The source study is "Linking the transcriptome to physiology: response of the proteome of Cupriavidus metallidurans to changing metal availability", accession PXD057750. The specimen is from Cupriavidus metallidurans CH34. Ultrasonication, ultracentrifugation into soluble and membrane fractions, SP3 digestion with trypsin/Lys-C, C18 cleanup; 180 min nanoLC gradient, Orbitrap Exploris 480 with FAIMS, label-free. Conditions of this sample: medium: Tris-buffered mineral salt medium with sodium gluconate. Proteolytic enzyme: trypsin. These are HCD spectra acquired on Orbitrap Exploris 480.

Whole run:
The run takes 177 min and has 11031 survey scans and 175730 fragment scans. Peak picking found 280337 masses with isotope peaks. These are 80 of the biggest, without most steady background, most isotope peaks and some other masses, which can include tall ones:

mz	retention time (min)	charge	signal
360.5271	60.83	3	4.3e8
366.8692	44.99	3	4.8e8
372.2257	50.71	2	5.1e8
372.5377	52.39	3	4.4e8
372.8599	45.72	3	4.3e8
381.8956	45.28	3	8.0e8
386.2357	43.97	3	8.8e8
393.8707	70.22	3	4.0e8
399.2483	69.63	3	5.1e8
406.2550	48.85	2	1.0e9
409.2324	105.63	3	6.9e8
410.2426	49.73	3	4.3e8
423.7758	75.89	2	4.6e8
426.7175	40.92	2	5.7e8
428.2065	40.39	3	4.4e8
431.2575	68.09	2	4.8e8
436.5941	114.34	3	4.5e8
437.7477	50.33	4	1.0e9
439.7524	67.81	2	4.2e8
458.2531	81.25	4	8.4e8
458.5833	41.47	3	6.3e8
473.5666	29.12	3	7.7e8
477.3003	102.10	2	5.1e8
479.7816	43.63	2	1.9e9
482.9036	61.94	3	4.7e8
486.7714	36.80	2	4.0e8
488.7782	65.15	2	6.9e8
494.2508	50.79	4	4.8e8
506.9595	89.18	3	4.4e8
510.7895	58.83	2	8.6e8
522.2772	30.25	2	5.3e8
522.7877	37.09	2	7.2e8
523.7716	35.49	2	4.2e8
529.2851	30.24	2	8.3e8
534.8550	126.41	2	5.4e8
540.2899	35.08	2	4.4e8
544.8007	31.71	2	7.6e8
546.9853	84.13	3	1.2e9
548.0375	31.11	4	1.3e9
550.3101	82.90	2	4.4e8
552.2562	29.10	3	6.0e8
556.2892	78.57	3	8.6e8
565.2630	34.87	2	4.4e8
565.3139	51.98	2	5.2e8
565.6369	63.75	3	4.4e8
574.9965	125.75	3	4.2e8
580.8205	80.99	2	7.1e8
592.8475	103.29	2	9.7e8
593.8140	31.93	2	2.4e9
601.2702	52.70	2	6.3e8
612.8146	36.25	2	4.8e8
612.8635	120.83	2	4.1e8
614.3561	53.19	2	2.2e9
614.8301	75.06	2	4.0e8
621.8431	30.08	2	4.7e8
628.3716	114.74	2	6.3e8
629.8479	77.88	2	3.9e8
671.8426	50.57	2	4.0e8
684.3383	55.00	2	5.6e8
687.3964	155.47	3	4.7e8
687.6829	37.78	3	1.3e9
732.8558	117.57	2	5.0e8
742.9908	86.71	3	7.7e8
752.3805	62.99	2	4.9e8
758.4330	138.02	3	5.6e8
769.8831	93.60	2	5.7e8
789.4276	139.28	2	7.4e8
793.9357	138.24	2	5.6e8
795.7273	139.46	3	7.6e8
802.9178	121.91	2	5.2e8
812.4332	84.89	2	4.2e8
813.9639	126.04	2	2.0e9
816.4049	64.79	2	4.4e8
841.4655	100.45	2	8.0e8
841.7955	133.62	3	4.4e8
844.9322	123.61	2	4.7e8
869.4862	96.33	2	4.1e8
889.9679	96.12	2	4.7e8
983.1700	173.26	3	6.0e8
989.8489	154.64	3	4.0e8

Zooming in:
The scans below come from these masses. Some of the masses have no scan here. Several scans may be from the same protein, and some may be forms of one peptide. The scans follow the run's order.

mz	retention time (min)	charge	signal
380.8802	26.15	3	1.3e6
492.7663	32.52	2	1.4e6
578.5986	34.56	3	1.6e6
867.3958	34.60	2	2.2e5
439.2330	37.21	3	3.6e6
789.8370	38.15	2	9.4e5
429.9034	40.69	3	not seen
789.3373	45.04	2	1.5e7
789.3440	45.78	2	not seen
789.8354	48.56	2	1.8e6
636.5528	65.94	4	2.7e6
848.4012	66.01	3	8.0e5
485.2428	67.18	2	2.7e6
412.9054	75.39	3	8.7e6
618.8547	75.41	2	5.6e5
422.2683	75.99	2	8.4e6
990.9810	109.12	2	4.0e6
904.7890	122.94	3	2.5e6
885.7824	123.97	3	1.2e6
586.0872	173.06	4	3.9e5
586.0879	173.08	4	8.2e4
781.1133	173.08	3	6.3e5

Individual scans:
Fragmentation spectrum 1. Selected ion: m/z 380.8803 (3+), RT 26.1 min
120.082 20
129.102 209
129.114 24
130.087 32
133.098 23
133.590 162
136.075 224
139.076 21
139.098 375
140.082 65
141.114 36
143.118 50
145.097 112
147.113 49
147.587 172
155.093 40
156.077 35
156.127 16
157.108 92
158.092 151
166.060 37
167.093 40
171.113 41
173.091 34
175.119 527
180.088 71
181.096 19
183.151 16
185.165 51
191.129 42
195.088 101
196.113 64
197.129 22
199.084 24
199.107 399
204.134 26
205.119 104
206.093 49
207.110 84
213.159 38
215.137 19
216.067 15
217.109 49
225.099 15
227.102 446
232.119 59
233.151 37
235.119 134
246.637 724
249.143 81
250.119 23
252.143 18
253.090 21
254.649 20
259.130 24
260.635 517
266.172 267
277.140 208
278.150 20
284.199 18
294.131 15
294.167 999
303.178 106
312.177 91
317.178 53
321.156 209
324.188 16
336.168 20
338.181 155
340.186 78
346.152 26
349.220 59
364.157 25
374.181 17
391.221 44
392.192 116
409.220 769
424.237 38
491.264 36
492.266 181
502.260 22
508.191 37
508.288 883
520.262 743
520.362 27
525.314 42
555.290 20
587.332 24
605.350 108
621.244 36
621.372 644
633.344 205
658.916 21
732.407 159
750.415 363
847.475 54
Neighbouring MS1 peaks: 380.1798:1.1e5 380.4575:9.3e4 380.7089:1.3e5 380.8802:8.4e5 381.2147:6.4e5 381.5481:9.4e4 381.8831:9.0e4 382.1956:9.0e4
Rank 1: RHPEIVAYR (confident)
Source protein: Succinate--CoA ligase [ADP-forming] subunit beta (sucC, Q1LR71)
Annotated peaks: 294.17 b2, 508.29 y4, 409.22 y3, 520.26 b4, 621.37 y5, 175.12 y1, 260.64 b4²⁺, 227.10 internal-PE, 199.11 internal-PE-CO, 750.42 y6, 266.17 a2, 136.08 imm. Y, 321.16 y2-NH3, 277.14 b2-NH3, 633.34 b5, 492.27 a4, 147.59 b2²⁺, 732.41 b6, 338.18 y2, 158.09 y1-NH3, 235.12 internal-HP, 392.19 y3-NH3, 605.35 a5, 157.11 y1-H2O, 340.19 internal-PEI, 196.11 b3²⁺, 847.48 y7, 317.18 b5²⁺, 185.17 internal-IV-CO, 143.12 internal-VA-CO, 391.22 b3, 171.11 internal-VA, 213.16 internal-IV, 424.24 y7²⁺, 491.26 y4-NH3, 129.11 a1, 139.08 b2-NH3²⁺, 254.65 y4²⁺, 284.20 internal-IVA

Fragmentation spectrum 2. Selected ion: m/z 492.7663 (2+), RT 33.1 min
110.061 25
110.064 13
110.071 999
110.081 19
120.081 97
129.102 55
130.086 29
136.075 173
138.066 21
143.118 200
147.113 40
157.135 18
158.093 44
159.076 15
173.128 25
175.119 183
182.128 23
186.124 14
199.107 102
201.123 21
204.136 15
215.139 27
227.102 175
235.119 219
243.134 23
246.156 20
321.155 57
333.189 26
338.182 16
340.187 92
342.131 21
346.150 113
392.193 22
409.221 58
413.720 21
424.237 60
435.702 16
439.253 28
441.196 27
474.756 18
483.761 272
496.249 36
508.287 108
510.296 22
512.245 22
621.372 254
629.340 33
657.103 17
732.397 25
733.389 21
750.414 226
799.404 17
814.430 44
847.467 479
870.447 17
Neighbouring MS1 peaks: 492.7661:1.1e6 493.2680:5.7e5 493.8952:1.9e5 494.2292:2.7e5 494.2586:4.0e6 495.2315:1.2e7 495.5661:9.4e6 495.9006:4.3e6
Compared with scan 1, the neutral mass is about 156.10 Da lighter. The peaks in common include that scan's y1, y2, y3, y4, y5, y6, y7 and y7²⁺. Shifted by that mass: that scan's b3 to 235.12 (b2 here).
Rank 1: HPEIVAYR (confident)
Source protein: Succinate--CoA ligase [ADP-forming] subunit beta (sucC, Q1LR71)
Annotated peaks: 110.07 imm. H, 847.47 y7, 483.76 parent-H2O²⁺, 621.37 y5, 750.41 y6, 235.12 b2, 175.12 y1, 227.10 internal-PE, 136.08 imm. Y, 346.15 b3-H2O, 508.29 y4, 199.11 internal-PE-CO, 340.19 internal-PEI, 424.24 y7²⁺, 409.22 y3, 321.16 y2-NH3, 158.09 y1-NH3, 629.34 b6-H2O, 439.25 internal-PEIV, 215.14 internal-EI-CO, 732.40 y6-H2O, 243.13 internal-EI, 392.19 y3-NH3, 510.30 internal-PEIVA, 733.39 y6-NH3, 338.18 y2

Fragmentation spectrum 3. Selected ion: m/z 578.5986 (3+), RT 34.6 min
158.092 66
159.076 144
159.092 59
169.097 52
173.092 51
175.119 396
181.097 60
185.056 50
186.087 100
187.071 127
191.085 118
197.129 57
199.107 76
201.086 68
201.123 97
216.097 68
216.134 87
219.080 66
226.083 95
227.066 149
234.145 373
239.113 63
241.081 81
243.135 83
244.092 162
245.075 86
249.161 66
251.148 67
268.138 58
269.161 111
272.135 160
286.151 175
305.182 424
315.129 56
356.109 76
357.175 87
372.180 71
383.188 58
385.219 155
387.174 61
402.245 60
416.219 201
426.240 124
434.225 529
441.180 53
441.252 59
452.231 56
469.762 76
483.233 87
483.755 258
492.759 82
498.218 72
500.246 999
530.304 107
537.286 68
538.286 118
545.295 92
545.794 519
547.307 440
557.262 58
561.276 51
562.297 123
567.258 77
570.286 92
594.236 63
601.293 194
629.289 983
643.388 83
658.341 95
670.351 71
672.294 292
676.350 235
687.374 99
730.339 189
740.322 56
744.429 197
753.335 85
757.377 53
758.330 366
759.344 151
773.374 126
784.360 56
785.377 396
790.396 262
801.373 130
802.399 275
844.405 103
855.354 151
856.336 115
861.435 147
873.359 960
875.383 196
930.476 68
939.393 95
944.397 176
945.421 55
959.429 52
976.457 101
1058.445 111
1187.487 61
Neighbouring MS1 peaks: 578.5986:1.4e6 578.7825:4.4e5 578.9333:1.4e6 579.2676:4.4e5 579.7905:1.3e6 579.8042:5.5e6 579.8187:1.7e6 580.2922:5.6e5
Rank 1: RDLDEEDANEIEASK (confident)
Source protein: Succinate--CoA ligase [ADP-forming] subunit beta (sucC, Q1LR71)
Annotated peaks: 500.25 b4, 629.29 b5, 873.36 b7, 434.23 y4, 547.31 y5, 305.18 y3, 234.15 y2, 758.33 b6, 790.40 y7, 676.35 y6, 416.22 y4-H2O, 601.29 a5, 730.34 a6, 944.40 b8, 244.09 internal-NE, 272.14 b2, 385.22 b3, 855.35 b7-H2O, 227.07 internal-DE-H2O, 861.44 y8, 159.08 internal-AS, 187.07 internal-DA, 773.37 y7-NH3, 856.34 b7-NH3, 1058.45 b9, 844.41 y8-NH3, 976.46 y9, 186.09 internal-AN, 658.34 y6-H2O, 226.08 internal-NE-H2O, 216.13 y2-H2O, 357.18 internal-NEI, 245.08 internal-DE, 243.14 internal-EI, 216.10 internal-NE-CO, 201.09 internal-EA, 158.09 internal-AN-CO, 1187.49 b10, 315.13 internal-ANE, 740.32 b6-H2O, 959.43 y9-NH3, 173.09 internal-EA-CO

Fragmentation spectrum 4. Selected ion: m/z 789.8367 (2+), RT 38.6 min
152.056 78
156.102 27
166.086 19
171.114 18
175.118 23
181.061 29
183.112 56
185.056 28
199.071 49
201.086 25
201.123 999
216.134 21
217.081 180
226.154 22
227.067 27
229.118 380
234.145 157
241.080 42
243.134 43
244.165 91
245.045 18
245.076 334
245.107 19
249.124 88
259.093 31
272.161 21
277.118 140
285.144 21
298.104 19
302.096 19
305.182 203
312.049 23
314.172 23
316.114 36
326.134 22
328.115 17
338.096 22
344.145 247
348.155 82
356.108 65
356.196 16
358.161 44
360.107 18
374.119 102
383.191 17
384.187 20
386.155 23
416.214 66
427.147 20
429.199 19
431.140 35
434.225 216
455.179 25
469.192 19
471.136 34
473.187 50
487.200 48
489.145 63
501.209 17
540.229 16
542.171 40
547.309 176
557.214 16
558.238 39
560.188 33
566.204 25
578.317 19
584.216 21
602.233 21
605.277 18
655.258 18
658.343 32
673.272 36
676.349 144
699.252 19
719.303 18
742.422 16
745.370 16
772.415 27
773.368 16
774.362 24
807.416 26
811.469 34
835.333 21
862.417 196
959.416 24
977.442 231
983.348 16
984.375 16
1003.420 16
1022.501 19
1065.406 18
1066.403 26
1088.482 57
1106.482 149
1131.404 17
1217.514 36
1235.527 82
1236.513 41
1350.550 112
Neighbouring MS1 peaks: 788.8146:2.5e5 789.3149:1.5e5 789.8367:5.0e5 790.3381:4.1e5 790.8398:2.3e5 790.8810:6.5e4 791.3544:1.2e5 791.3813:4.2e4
Compared with scan 3, the neutral mass is about 155.12 Da lighter. Recurring here: scan 3's y2, y3, y4, y5 and y6.
Rank 1: DLDEEDAN(deam)EIEASK (confident)
Source protein: Succinate--CoA ligase [ADP-forming] subunit beta (sucC, Q1LR71)
Annotated peaks: 201.12 a2, 229.12 b2, 245.08 internal-DE, 344.15 b3, 977.44 y9, 434.23 y4, 305.18 y3, 862.42 y8, 217.08 internal-DE-CO, 547.31 y5, 234.15 y2, 1106.48 y10, 676.35 y6, 1350.55 y12, 374.12 internal-DEE, 1235.53 y11, 416.21 y4-H2O, 356.11 internal-DEE-H2O, 489.15 internal-DEED, 1088.48 y10-H2O, 473.19 b4, 487.20 internal-LDEE, 358.16 internal-LDE, 243.13 internal-EI, 241.08 internal-EE-H2O, 316.11 internal-EDA, 1217.51 y11-H2O, 431.14 internal-EDAN(deam), 658.34 y6-H2O, 259.09 internal-EE, 227.07 internal-DE-H2O, 455.18 b4-H2O, 201.09 internal-EA, 314.17 internal-IEA, 326.13 b3-H2O, 602.23 b5, 584.22 b5-H2O, 216.13 y2-H2O, 429.20 internal-AN(deam)EI, 699.25 b6-H2O, 298.10 internal-EDA-H2O, 302.10 internal-DAN(deam), 773.37 y7-H2O

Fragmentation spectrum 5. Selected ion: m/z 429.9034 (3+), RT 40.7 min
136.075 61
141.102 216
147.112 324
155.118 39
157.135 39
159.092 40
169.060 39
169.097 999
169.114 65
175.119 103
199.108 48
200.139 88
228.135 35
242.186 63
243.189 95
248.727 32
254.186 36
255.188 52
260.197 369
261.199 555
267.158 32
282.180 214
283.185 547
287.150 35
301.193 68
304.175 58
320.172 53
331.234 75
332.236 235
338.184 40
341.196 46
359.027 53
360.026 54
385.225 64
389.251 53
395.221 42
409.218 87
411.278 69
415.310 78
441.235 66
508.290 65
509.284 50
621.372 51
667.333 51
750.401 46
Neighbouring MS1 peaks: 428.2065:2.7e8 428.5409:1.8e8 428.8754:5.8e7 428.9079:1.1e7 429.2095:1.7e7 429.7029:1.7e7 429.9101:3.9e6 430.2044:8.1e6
Against scan 1, the neutral mass is about 147.07 Da heavier. The peaks in common include that scan's y1, y2, y3, y4, y5 and y6. Shifted by that mass: that scan's b2 to 441.24 (b3 here), b4 to 667.33 (b5 here).
Rank 1: FRHPEIVAYR (fairly confident)
Source protein: Succinate--CoA ligase [ADP-forming] subunit beta (sucC, Q1LR71)
Annotated peaks: 175.12 y1, 409.22 y3, 441.24 b3, 508.29 y4, 136.08 imm. Y, 304.18 b2, 320.17 y2-H2O, 621.37 y5, 667.33 b5, 750.40 y6, 338.18 y2, 287.15 b2-NH3

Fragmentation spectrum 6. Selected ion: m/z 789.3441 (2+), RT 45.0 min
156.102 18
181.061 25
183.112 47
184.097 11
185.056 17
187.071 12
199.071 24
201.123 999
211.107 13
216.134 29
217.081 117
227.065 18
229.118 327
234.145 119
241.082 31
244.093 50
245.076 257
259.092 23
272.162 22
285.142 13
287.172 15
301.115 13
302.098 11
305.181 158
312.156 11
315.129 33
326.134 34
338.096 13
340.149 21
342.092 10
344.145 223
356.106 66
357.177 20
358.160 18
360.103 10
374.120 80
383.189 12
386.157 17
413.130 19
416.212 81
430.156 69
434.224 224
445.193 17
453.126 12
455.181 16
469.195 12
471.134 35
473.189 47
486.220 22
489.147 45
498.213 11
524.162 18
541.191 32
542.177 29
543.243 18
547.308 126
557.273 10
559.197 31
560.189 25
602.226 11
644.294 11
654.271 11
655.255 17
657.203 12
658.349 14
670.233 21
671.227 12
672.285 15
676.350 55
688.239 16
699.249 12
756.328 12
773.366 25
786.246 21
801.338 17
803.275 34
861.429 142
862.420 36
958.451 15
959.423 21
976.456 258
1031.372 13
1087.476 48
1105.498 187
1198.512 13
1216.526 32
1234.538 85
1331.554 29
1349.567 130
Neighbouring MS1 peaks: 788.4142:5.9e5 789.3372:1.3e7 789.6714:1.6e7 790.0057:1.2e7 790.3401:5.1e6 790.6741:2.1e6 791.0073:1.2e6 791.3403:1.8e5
Compared with scan 4, the neutral mass is about 0.99 Da lighter. Recurring here: scan 4's b3, b4, b5, y2, y3, y4, y5 and y6. Moved by the same mass: that scan's y8 to 861.43, y9 to 976.46, y10 to 1105.50, y11 to 1234.54, y12 to 1349.57.
Rank 1: DLDEEDANEIEASK (confident)
Source protein: Succinate--CoA ligase [ADP-forming] subunit beta (sucC, Q1LR71)
Annotated peaks: 201.12 a2, 229.12 b2, 976.46 y9, 245.08 internal-DE, 434.22 y4, 344.15 b3, 1105.50 y10, 305.18 y3, 861.43 y8, 1349.57 y12, 547.31 y5, 234.15 y2, 217.08 internal-DE-CO, 1234.54 y11, 416.21 y4-H2O, 374.12 internal-DEE, 430.16 internal-EDAN, 356.11 internal-DEE-H2O, 676.35 y6, 244.09 internal-NE, 473.19 b4, 489.15 internal-DEED, 326.13 b3-H2O, 315.13 internal-ANE, 1216.53 y11-H2O, 241.08 internal-EE-H2O, 1331.55 y12-H2O, 216.13 y2-H2O, 773.37 y7-NH3, 259.09 internal-EE, 486.22 internal-NEIE, 959.42 y9-NH3, 340.15 internal-LDE-H2O, 357.18 internal-NEI, 227.07 internal-DE-H2O, 358.16 internal-LDE, 445.19 a4, 455.18 b4-H2O, 287.17 y3-H2O, 958.45 y9-H2O, 1031.37 b9, 211.11 b2-H2O, 301.12 internal-DAN, 187.07 internal-DA, 699.25 b6-H2O, 602.23 b5

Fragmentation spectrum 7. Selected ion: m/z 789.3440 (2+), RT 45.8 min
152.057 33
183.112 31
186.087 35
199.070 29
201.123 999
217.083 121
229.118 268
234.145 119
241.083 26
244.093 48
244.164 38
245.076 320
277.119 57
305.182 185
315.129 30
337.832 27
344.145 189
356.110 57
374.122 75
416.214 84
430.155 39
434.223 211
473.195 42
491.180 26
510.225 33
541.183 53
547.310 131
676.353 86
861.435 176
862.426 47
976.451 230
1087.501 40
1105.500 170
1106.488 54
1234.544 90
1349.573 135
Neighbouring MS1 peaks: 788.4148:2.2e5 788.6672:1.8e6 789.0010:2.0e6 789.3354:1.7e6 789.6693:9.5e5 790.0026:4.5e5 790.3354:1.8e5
The same precursor as scan 6. Shared peaks include that scan's y4, y5, y6, y8, y9, y10, y11 and y12.
Rank 1: DLDEEDANEIEASK (confident)
Source protein: Succinate--CoA ligase [ADP-forming] subunit beta (sucC, Q1LR71)
Annotated peaks: 201.12 a2, 245.08 internal-DE, 229.12 b2, 976.45 y9, 434.22 y4, 344.15 b3, 305.18 y3, 861.44 y8, 1105.50 y10, 1349.57 y12, 547.31 y5, 217.08 internal-DE-CO, 234.15 y2, 1234.54 y11, 676.35 y6, 416.21 y4-H2O, 244.09 internal-NE, 473.20 b4, 1087.50 y10-H2O, 430.16 internal-EDAN, 186.09 internal-AN, 315.13 internal-ANE

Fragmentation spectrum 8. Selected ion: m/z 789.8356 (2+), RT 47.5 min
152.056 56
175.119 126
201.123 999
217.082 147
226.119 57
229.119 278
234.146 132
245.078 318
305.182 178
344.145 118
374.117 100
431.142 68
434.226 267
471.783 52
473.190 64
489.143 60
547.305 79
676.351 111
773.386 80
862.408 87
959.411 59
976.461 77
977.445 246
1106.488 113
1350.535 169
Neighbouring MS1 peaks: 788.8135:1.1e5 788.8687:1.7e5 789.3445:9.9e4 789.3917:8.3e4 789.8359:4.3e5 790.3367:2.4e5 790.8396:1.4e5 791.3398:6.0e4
Same precursor as scan 4, but 9 min later. Recurring here: scan 4's y3, y4, y5, y6, y8, y9, y10 and y12.
Rank 1: DLDEEDAN(deam)EIEASK (confident)
Source protein: Succinate--CoA ligase [ADP-forming] subunit beta (sucC, Q1LR71)
Annotated peaks: 201.12 a2, 245.08 internal-DE, 229.12 b2, 434.23 y4, 977.45 y9, 305.18 y3, 1350.54 y12, 217.08 internal-DE-CO, 234.15 y2, 344.15 b3, 1106.49 y10, 676.35 y6, 374.12 internal-DEE, 862.41 y8, 547.31 y5, 431.14 internal-EDAN(deam), 473.19 b4, 489.14 internal-DEED

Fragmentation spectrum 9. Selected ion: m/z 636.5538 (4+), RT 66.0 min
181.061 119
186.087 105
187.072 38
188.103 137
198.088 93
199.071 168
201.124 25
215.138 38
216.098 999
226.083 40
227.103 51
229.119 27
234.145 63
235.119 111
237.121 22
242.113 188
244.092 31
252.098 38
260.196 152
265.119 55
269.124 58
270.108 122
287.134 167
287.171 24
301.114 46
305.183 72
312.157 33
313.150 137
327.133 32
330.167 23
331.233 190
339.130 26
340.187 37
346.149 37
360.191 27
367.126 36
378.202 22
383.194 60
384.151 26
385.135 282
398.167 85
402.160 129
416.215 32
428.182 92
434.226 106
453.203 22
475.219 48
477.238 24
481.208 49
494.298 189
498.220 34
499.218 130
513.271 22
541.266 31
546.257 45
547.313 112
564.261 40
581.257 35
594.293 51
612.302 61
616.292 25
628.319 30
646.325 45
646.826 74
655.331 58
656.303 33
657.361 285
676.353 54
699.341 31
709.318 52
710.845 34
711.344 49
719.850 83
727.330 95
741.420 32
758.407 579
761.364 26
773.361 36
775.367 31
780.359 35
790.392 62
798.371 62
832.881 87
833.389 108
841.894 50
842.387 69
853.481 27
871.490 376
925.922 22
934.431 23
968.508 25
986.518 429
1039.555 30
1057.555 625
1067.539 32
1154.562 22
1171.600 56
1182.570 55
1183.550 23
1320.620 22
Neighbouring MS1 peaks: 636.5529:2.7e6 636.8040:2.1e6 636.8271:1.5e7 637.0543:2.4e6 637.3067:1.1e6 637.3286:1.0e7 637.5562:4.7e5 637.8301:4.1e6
Compared with scan 3, the neutral mass is about 809.41 Da heavier. The peaks in common include that scan's y2, y3, y4, y5, y6 and y7.
Rank 1: HPEIVAYRDLDEEDANEIEASK (confident)
Source protein: Succinate--CoA ligase [ADP-forming] subunit beta (sucC, Q1LR71)
Annotated peaks: 547.31 y5, 235.12 b2, 833.39 b14-NH3²⁺, 434.23 y4, 832.88 b14-H2O²⁺, 719.85 b12²⁺, 646.83 b11-NH3²⁺, 305.18 y3, 234.15 y2, 790.39 y7, 655.33 b11²⁺, 676.35 y6, 841.89 b14²⁺, 711.34 b12-NH3²⁺, 646.33 b11-H2O²⁺, 346.15 b3-H2O, 773.36 y7-NH3, 710.85 b12-H2O²⁺, 416.22 y4-H2O, 775.37 b13-H2O²⁺, 541.27 b9²⁺, 287.17 y3-H2O, 477.24 b4, 330.17 y6-NH3²⁺, 934.43 b16²⁺, 925.92 b16-NH3²⁺
Further peaks fit a co-eluting peptide: TNADLTYYAIK, charge 2, m/z 636.83; its peaks: 216.10 b2, 260.20 y2, 287.13 b3, 331.23 y3, 402.16 b4, 494.30 y4, 616.29 b6, 657.36 y5, 758.41 y6, 871.49 y7, 986.52 y8, 1057.56 y9, 1171.60 y10

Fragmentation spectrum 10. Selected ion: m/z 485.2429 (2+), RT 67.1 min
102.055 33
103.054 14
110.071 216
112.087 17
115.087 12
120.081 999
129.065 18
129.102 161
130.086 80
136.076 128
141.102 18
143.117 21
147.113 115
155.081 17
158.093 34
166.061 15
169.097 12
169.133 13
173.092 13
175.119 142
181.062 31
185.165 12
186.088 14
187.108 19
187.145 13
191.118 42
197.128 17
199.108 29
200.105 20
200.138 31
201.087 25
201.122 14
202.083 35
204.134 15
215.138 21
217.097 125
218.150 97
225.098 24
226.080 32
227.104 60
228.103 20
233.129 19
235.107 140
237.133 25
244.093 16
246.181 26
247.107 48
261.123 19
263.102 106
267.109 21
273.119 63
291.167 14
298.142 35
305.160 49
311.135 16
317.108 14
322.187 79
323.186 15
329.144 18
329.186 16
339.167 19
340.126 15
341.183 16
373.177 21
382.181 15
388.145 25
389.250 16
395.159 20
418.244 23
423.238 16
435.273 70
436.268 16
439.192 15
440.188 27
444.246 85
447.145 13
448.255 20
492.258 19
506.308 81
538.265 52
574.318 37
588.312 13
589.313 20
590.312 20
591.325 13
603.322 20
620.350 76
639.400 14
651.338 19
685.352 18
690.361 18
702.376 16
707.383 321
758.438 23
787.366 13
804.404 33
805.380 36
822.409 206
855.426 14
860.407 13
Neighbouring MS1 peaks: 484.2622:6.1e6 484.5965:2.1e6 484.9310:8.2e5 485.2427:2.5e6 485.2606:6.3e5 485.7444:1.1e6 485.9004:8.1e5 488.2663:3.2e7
Rank 1: FDSNALFR (confident)
Source protein: Succinate--CoA ligase [ADP-forming] subunit beta (sucC, Q1LR71)
Annotated peaks: 120.08 imm. F, 707.38 y6, 822.41 y7, 175.12 y1, 235.11 a2, 263.10 b2, 506.31 y4, 322.19 y2, 620.35 y5, 435.27 y3, 273.12 internal-SNA, 305.16 y2-NH3, 805.38 y7-NH3, 202.08 internal-SN, 158.09 y1-NH3, 804.40 y7-H2O, 388.15 internal-DSNA, 418.24 y3-NH3, 603.32 y5-NH3, 690.36 y6-NH3, 112.09 imm. R-NH3, 186.09 internal-NA, 317.11 internal-DSN

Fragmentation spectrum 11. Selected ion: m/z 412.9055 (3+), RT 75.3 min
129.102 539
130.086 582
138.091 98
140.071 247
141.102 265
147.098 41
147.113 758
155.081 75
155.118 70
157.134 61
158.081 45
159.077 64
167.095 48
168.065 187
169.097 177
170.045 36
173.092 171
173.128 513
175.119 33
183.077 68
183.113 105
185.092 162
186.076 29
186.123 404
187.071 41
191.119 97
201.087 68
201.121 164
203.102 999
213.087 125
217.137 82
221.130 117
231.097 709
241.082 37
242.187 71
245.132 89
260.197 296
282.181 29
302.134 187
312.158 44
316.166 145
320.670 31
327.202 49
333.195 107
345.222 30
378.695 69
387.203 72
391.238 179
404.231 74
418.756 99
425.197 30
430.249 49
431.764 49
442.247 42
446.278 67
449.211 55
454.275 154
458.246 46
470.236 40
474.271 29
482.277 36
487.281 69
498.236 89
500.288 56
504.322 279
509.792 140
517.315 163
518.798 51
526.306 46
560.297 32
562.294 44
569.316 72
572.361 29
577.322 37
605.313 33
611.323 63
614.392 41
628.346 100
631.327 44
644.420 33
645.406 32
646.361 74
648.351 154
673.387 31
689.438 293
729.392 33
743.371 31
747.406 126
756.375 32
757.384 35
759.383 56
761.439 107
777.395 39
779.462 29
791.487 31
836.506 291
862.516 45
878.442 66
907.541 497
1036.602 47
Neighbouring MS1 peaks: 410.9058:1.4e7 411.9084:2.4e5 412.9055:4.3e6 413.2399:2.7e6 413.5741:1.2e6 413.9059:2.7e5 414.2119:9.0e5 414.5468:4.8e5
Rank 1: VTEAFK(cam)LMLK (fairly confident)
Source protein: Succinate--CoA ligase [ADP-forming] subunit beta (sucC, Q1LR71)
Annotated peaks: 147.11 y1, 130.09 y1-NH3, 129.10 y1-H2O, 173.13 a2, 907.54 y7, 260.20 y2, 689.44 y5, 836.51 y6, 504.32 y4, 302.13 internal-TEA, 391.24 y3, 201.12 b2, 517.32 internal-AFK(cam)L, 454.28 y7²⁺, 509.79 y8-H2O²⁺, 183.11 b2-H2O, 418.76 y6²⁺, 404.23 internal-AFK(cam), 569.32 y9²⁺, 242.19 y2-H2O, 446.28 internal-FK(cam)L, 518.80 y8²⁺, 430.25 internal-K(cam)LM, 312.16 b3-H2O, 345.22 y5²⁺

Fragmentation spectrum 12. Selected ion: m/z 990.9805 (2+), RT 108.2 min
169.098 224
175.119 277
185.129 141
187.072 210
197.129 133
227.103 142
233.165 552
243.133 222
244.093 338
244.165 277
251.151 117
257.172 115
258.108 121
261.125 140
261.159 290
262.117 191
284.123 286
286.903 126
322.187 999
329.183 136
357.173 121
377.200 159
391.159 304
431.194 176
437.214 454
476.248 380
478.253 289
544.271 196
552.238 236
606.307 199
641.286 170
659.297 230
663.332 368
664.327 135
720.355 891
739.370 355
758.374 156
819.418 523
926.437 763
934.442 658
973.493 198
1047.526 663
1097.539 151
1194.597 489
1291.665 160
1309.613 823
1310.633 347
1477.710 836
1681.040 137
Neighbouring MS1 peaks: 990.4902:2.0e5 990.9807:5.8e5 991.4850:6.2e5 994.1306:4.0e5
Rank 1: LFGGEPAN(deam)FLDVGGGATTEK (confident)
Source protein: Succinate--CoA ligase [ADP-forming] subunit beta (sucC, Q1LR71)
Annotated peaks: 720.36 y8, 1477.71 y15, 1309.61 y13, 1047.53 b10, 934.44 b9, 233.17 a2, 819.42 y9, 1194.60 y12, 663.33 y7, 739.37 y15²⁺, 244.09 internal-GGE, 391.16 internal-FGGE, 261.16 b2, 478.25 y4, 284.12 internal-GEP, 169.10 internal-PA, 187.07 internal-GE, 606.31 y6, 544.27 internal-PAN(deam)FL, 262.12 internal-FGG, 431.19 internal-PAN(deam)F, 377.20 y3, 227.10 internal-EP

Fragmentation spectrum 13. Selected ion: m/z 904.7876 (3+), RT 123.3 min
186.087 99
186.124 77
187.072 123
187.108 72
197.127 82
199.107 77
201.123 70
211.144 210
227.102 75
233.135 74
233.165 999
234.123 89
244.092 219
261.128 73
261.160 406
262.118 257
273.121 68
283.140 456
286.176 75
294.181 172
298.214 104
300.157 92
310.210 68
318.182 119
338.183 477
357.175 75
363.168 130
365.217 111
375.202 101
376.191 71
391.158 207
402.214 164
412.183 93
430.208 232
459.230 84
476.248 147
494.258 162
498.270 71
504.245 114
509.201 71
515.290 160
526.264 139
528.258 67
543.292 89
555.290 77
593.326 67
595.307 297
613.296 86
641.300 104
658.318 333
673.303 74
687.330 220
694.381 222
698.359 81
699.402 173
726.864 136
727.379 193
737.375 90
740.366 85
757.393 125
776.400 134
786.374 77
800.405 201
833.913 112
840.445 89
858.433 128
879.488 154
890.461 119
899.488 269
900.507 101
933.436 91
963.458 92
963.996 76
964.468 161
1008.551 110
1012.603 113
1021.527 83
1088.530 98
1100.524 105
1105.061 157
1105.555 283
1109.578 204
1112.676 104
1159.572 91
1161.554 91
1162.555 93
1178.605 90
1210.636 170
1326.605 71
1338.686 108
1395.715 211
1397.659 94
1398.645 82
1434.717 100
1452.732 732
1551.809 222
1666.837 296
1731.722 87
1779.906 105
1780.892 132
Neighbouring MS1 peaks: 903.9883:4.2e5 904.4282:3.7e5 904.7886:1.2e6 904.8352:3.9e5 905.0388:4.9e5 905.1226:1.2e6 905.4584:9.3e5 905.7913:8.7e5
Rank 1: LFGGEPANFLDVGGGATTEK(cam)VTEAFK (fairly confident)
Source protein: Succinate--CoA ligase [ADP-forming] subunit beta (sucC, Q1LR71)
Annotated peaks: 233.17 a2, 1452.73 y14, 283.14 internal-PAN, 261.16 b2, 658.32 internal-PANFLD, 595.31 y5, 1666.84 y16, 1105.56 y21²⁺ M+1, 262.12 internal-NF, 430.21 internal-PANF, 1551.81 y15, 694.38 y6, 244.09 internal-GGE, 1395.72 y13, 391.16 internal-FGGE, 1109.58 y9, 294.18 y2, 1210.64 y10, 494.26 y4, 1105.06 y21²⁺, 879.49 y7, 476.25 y4-H2O, 726.86 y14²⁺, 776.40 y15²⁺, 187.07 internal-GE, 318.18 b3, 890.46 y17²⁺, 504.25 b5, 833.91 y16²⁺, 365.22 y3, 1008.55 y8, 1338.69 y12, 1779.91 y17, 375.20 b4, 1434.72 y14-H2O, 186.09 internal-AN, 412.18 internal-EPAN, 1162.56 b11 M+1, 1161.55 b11, 933.44 b9, 543.29 internal-PANFL, 234.12 internal-NF-CO, 698.36 y13²⁺, 555.29 y9²⁺, 786.37 b8, 199.11 internal-EP-CO, 964.00 y18²⁺, 227.10 internal-EP, 201.12 internal-VT

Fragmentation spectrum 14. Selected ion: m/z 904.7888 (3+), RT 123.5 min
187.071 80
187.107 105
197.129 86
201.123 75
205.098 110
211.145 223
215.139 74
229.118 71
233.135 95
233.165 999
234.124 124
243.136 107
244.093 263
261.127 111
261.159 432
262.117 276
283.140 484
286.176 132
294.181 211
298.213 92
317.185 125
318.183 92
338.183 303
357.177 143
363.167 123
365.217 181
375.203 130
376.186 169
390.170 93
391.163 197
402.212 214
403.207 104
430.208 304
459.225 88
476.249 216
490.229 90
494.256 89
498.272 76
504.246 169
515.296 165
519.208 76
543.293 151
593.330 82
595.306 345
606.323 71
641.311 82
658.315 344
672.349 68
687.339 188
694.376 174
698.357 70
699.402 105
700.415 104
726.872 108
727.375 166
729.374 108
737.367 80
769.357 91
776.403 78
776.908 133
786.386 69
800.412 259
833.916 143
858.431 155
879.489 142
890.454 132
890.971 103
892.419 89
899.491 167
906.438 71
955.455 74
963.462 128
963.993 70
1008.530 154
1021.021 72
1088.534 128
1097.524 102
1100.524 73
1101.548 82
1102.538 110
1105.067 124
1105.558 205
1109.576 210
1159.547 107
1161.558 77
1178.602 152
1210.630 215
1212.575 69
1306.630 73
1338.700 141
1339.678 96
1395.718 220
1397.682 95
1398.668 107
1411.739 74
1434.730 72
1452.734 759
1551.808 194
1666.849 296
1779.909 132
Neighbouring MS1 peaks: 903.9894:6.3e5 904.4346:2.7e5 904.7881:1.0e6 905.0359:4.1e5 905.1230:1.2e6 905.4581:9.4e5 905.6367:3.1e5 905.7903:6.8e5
The same precursor as scan 13 and at about the same time. Shared peaks include scan 13's y15, y15²⁺, y16, y16²⁺, y17, y17²⁺, y18²⁺ and y21²⁺.
Rank 1: LFGGEPANFLDVGGGATTEK(cam)VTEAFK (fairly confident)
Source protein: Succinate--CoA ligase [ADP-forming] subunit beta (sucC, Q1LR71)
Annotated peaks: 233.17 a2, 1452.73 y14, 283.14 internal-PAN, 261.16 b2, 595.31 y5, 658.32 internal-PANFLD, 430.21 internal-PANF, 1666.85 y16, 262.12 internal-NF, 244.09 internal-GGE, 1395.72 y13, 476.25 y4-H2O, 1210.63 y10, 294.18 y2, 1109.58 y9, 391.16 internal-FGGE, 1551.81 y15, 365.22 y3, 694.38 y6, 376.19 internal-FLD, 504.25 b5, 727.38 y14²⁺ M+1, 1008.53 y8, 543.29 internal-PANFL, 833.92 y16²⁺, 879.49 y7, 1338.70 y12, 776.91 y15²⁺ M+1, 1779.91 y17, 890.45 y17²⁺, 375.20 b4, 234.12 internal-NF-CO, 1105.07 y21²⁺, 205.10 internal-FG, 726.87 y14²⁺, 318.18 b3, 769.36 b8-NH3, 490.23 internal-NFLD, 494.26 y4, 1101.55 b22-NH3²⁺, 187.07 internal-GE, 776.40 y15²⁺, 1161.56 b11, 201.12 internal-VT, 1434.73 y14-H2O, 1021.02 y19²⁺, 229.12 internal-LD, 698.36 y13²⁺, 963.99 y18²⁺, 786.39 b8

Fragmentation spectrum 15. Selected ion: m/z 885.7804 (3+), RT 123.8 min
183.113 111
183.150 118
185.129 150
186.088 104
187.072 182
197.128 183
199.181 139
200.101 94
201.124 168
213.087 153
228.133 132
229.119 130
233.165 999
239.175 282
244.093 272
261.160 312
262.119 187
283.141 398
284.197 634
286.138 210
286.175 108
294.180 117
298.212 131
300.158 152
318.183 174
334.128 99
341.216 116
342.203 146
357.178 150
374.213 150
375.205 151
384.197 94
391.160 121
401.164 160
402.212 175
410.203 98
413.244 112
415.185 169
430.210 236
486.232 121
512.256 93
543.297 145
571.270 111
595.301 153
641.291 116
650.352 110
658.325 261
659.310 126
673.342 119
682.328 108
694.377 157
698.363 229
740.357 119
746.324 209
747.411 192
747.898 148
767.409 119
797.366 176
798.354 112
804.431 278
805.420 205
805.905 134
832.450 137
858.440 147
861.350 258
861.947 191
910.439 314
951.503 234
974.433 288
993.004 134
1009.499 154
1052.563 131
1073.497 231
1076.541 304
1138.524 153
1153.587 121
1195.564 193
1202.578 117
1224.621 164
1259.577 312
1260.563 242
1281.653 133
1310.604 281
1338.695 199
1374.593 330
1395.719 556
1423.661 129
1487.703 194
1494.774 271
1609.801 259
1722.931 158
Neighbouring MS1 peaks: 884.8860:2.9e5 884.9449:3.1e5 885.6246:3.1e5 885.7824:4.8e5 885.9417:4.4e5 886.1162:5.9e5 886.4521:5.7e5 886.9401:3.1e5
Against scan 13, the neutral mass is about 57.02 Da lighter. The peaks in common include scan 13's b2, b3, b4, y2, y5 and y6. Shifted by that mass, divided by the ion's charge: scan 13's y9 to 1052.56, y12 to 1281.65, y13 to 1338.70, y14 to 1395.72, y14²⁺ to 698.36.
Rank 1: LFGGEPANFLDVGGGATTEKVTEAFK (confident)
Source protein: Succinate--CoA ligase [ADP-forming] subunit beta (sucC, Q1LR71)
Annotated peaks: 233.17 a2, 1395.72 y14, 283.14 internal-PAN, 261.16 b2, 1076.54 y21²⁺, 244.09 internal-GGE, 1494.77 y15, 1609.80 y16, 430.21 internal-PANF, 951.50 y8, 698.36 y14²⁺, 805.42 y16²⁺, 1338.70 y13, 861.95 y17²⁺, 262.12 internal-FGG, 318.18 b3, 694.38 y6, 595.30 y5, 375.21 b4, 747.90 y15²⁺, 543.30 internal-PANFL, 1281.65 y12, 1052.56 y9, 391.16 internal-FGGE, 486.23 b5-H2O, 294.18 y2, 183.11 y3²⁺, 186.09 internal-GGA

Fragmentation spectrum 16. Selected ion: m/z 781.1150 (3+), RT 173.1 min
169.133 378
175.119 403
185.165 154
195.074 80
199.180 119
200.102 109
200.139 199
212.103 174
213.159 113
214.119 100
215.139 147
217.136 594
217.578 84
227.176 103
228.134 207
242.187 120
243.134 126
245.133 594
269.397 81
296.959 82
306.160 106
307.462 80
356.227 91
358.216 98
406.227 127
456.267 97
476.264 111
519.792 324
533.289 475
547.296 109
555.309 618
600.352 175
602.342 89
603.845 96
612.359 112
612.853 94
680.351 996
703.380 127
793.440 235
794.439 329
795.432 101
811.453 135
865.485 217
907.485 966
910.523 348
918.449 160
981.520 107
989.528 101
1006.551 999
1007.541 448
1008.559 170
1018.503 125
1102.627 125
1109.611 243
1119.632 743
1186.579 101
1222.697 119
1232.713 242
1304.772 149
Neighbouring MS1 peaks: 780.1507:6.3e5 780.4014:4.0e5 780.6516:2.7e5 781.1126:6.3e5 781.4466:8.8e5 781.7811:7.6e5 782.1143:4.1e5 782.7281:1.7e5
Rank 1: LMLKNPNVQAILVNIFGGIMR (confident)
Source protein: Succinate--CoA ligase [ADP-forming] subunit beta (sucC, Q1LR71)
Annotated peaks: 1006.55 y9, 680.35 y6, 907.49 y8, 1119.63 y10, 555.31 b10²⁺, 245.13 b2, 217.14 a2, 533.29 y5, 175.12 y1, 910.52 b8, 794.44 b7-NH3, 519.79 b9²⁺, 1109.61 b10, 1232.71 y11, 793.44 y7, 228.13 internal-VQ, 200.14 internal-VQ-CO, 600.35 b5, 212.10 internal-NP, 185.17 internal-LV-CO, 811.45 b7, 406.23 b7²⁺, 1102.63 y10-NH3, 242.19 internal-LK, 199.18 internal-IL-CO, 1222.70 b11, 213.16 internal-LV, 476.26 y4, 200.10 internal-QA, 306.16 y2, 227.18 internal-IL, 989.53 y9-NH3, 214.12 internal-NV, 358.22 b3, 356.23 internal-LKN

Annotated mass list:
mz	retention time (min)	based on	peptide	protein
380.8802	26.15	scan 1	RHPEIVAYR	sucC
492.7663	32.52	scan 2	HPEIVAYR	sucC
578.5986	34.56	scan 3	RDLDEEDANEIEASK	sucC
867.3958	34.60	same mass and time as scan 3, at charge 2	RDLDEEDANEIEASK	sucC
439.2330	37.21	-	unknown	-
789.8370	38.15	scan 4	DLDEEDAN(deam)EIEASK	sucC
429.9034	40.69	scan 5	FRHPEIVAYR	sucC
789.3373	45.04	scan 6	DLDEEDANEIEASK	sucC
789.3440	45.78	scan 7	DLDEEDANEIEASK	sucC
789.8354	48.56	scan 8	DLDEEDAN(deam)EIEASK	sucC
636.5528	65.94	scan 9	HPEIVAYRDLDEEDANEIEASK	sucC
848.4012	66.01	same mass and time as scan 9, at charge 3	HPEIVAYRDLDEEDANEIEASK	sucC
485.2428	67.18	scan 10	FDSNALFR	sucC
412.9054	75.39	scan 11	VTEAFK(cam)LMLK	sucC
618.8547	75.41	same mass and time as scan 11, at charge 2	VTEAFK(cam)LMLK	sucC
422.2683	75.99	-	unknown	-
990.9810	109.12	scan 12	LFGGEPAN(deam)FLDVGGGATTEK	sucC
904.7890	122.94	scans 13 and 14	LFGGEPANFLDVGGGATTEK(cam)VTEAFK	sucC
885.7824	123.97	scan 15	LFGGEPANFLDVGGGATTEKVTEAFK	sucC
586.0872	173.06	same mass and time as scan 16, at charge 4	LMLKNPNVQAILVNIFGGIMR	sucC
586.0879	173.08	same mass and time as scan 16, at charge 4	LMLKNPNVQAILVNIFGGIMR	sucC
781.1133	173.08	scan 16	LMLKNPNVQAILVNIFGGIMR	sucC

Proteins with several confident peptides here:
- Scans 1, 2, 3, 4, 5, 6, 7, 8, 9, 10, 11, 12, 13, 14, 15 and 16: 11 peptides of Succinate--CoA ligase [ADP-forming] subunit beta (sucC, Q1LR71). These scans cover residues 218-247 and 278-324 of its 388 residues.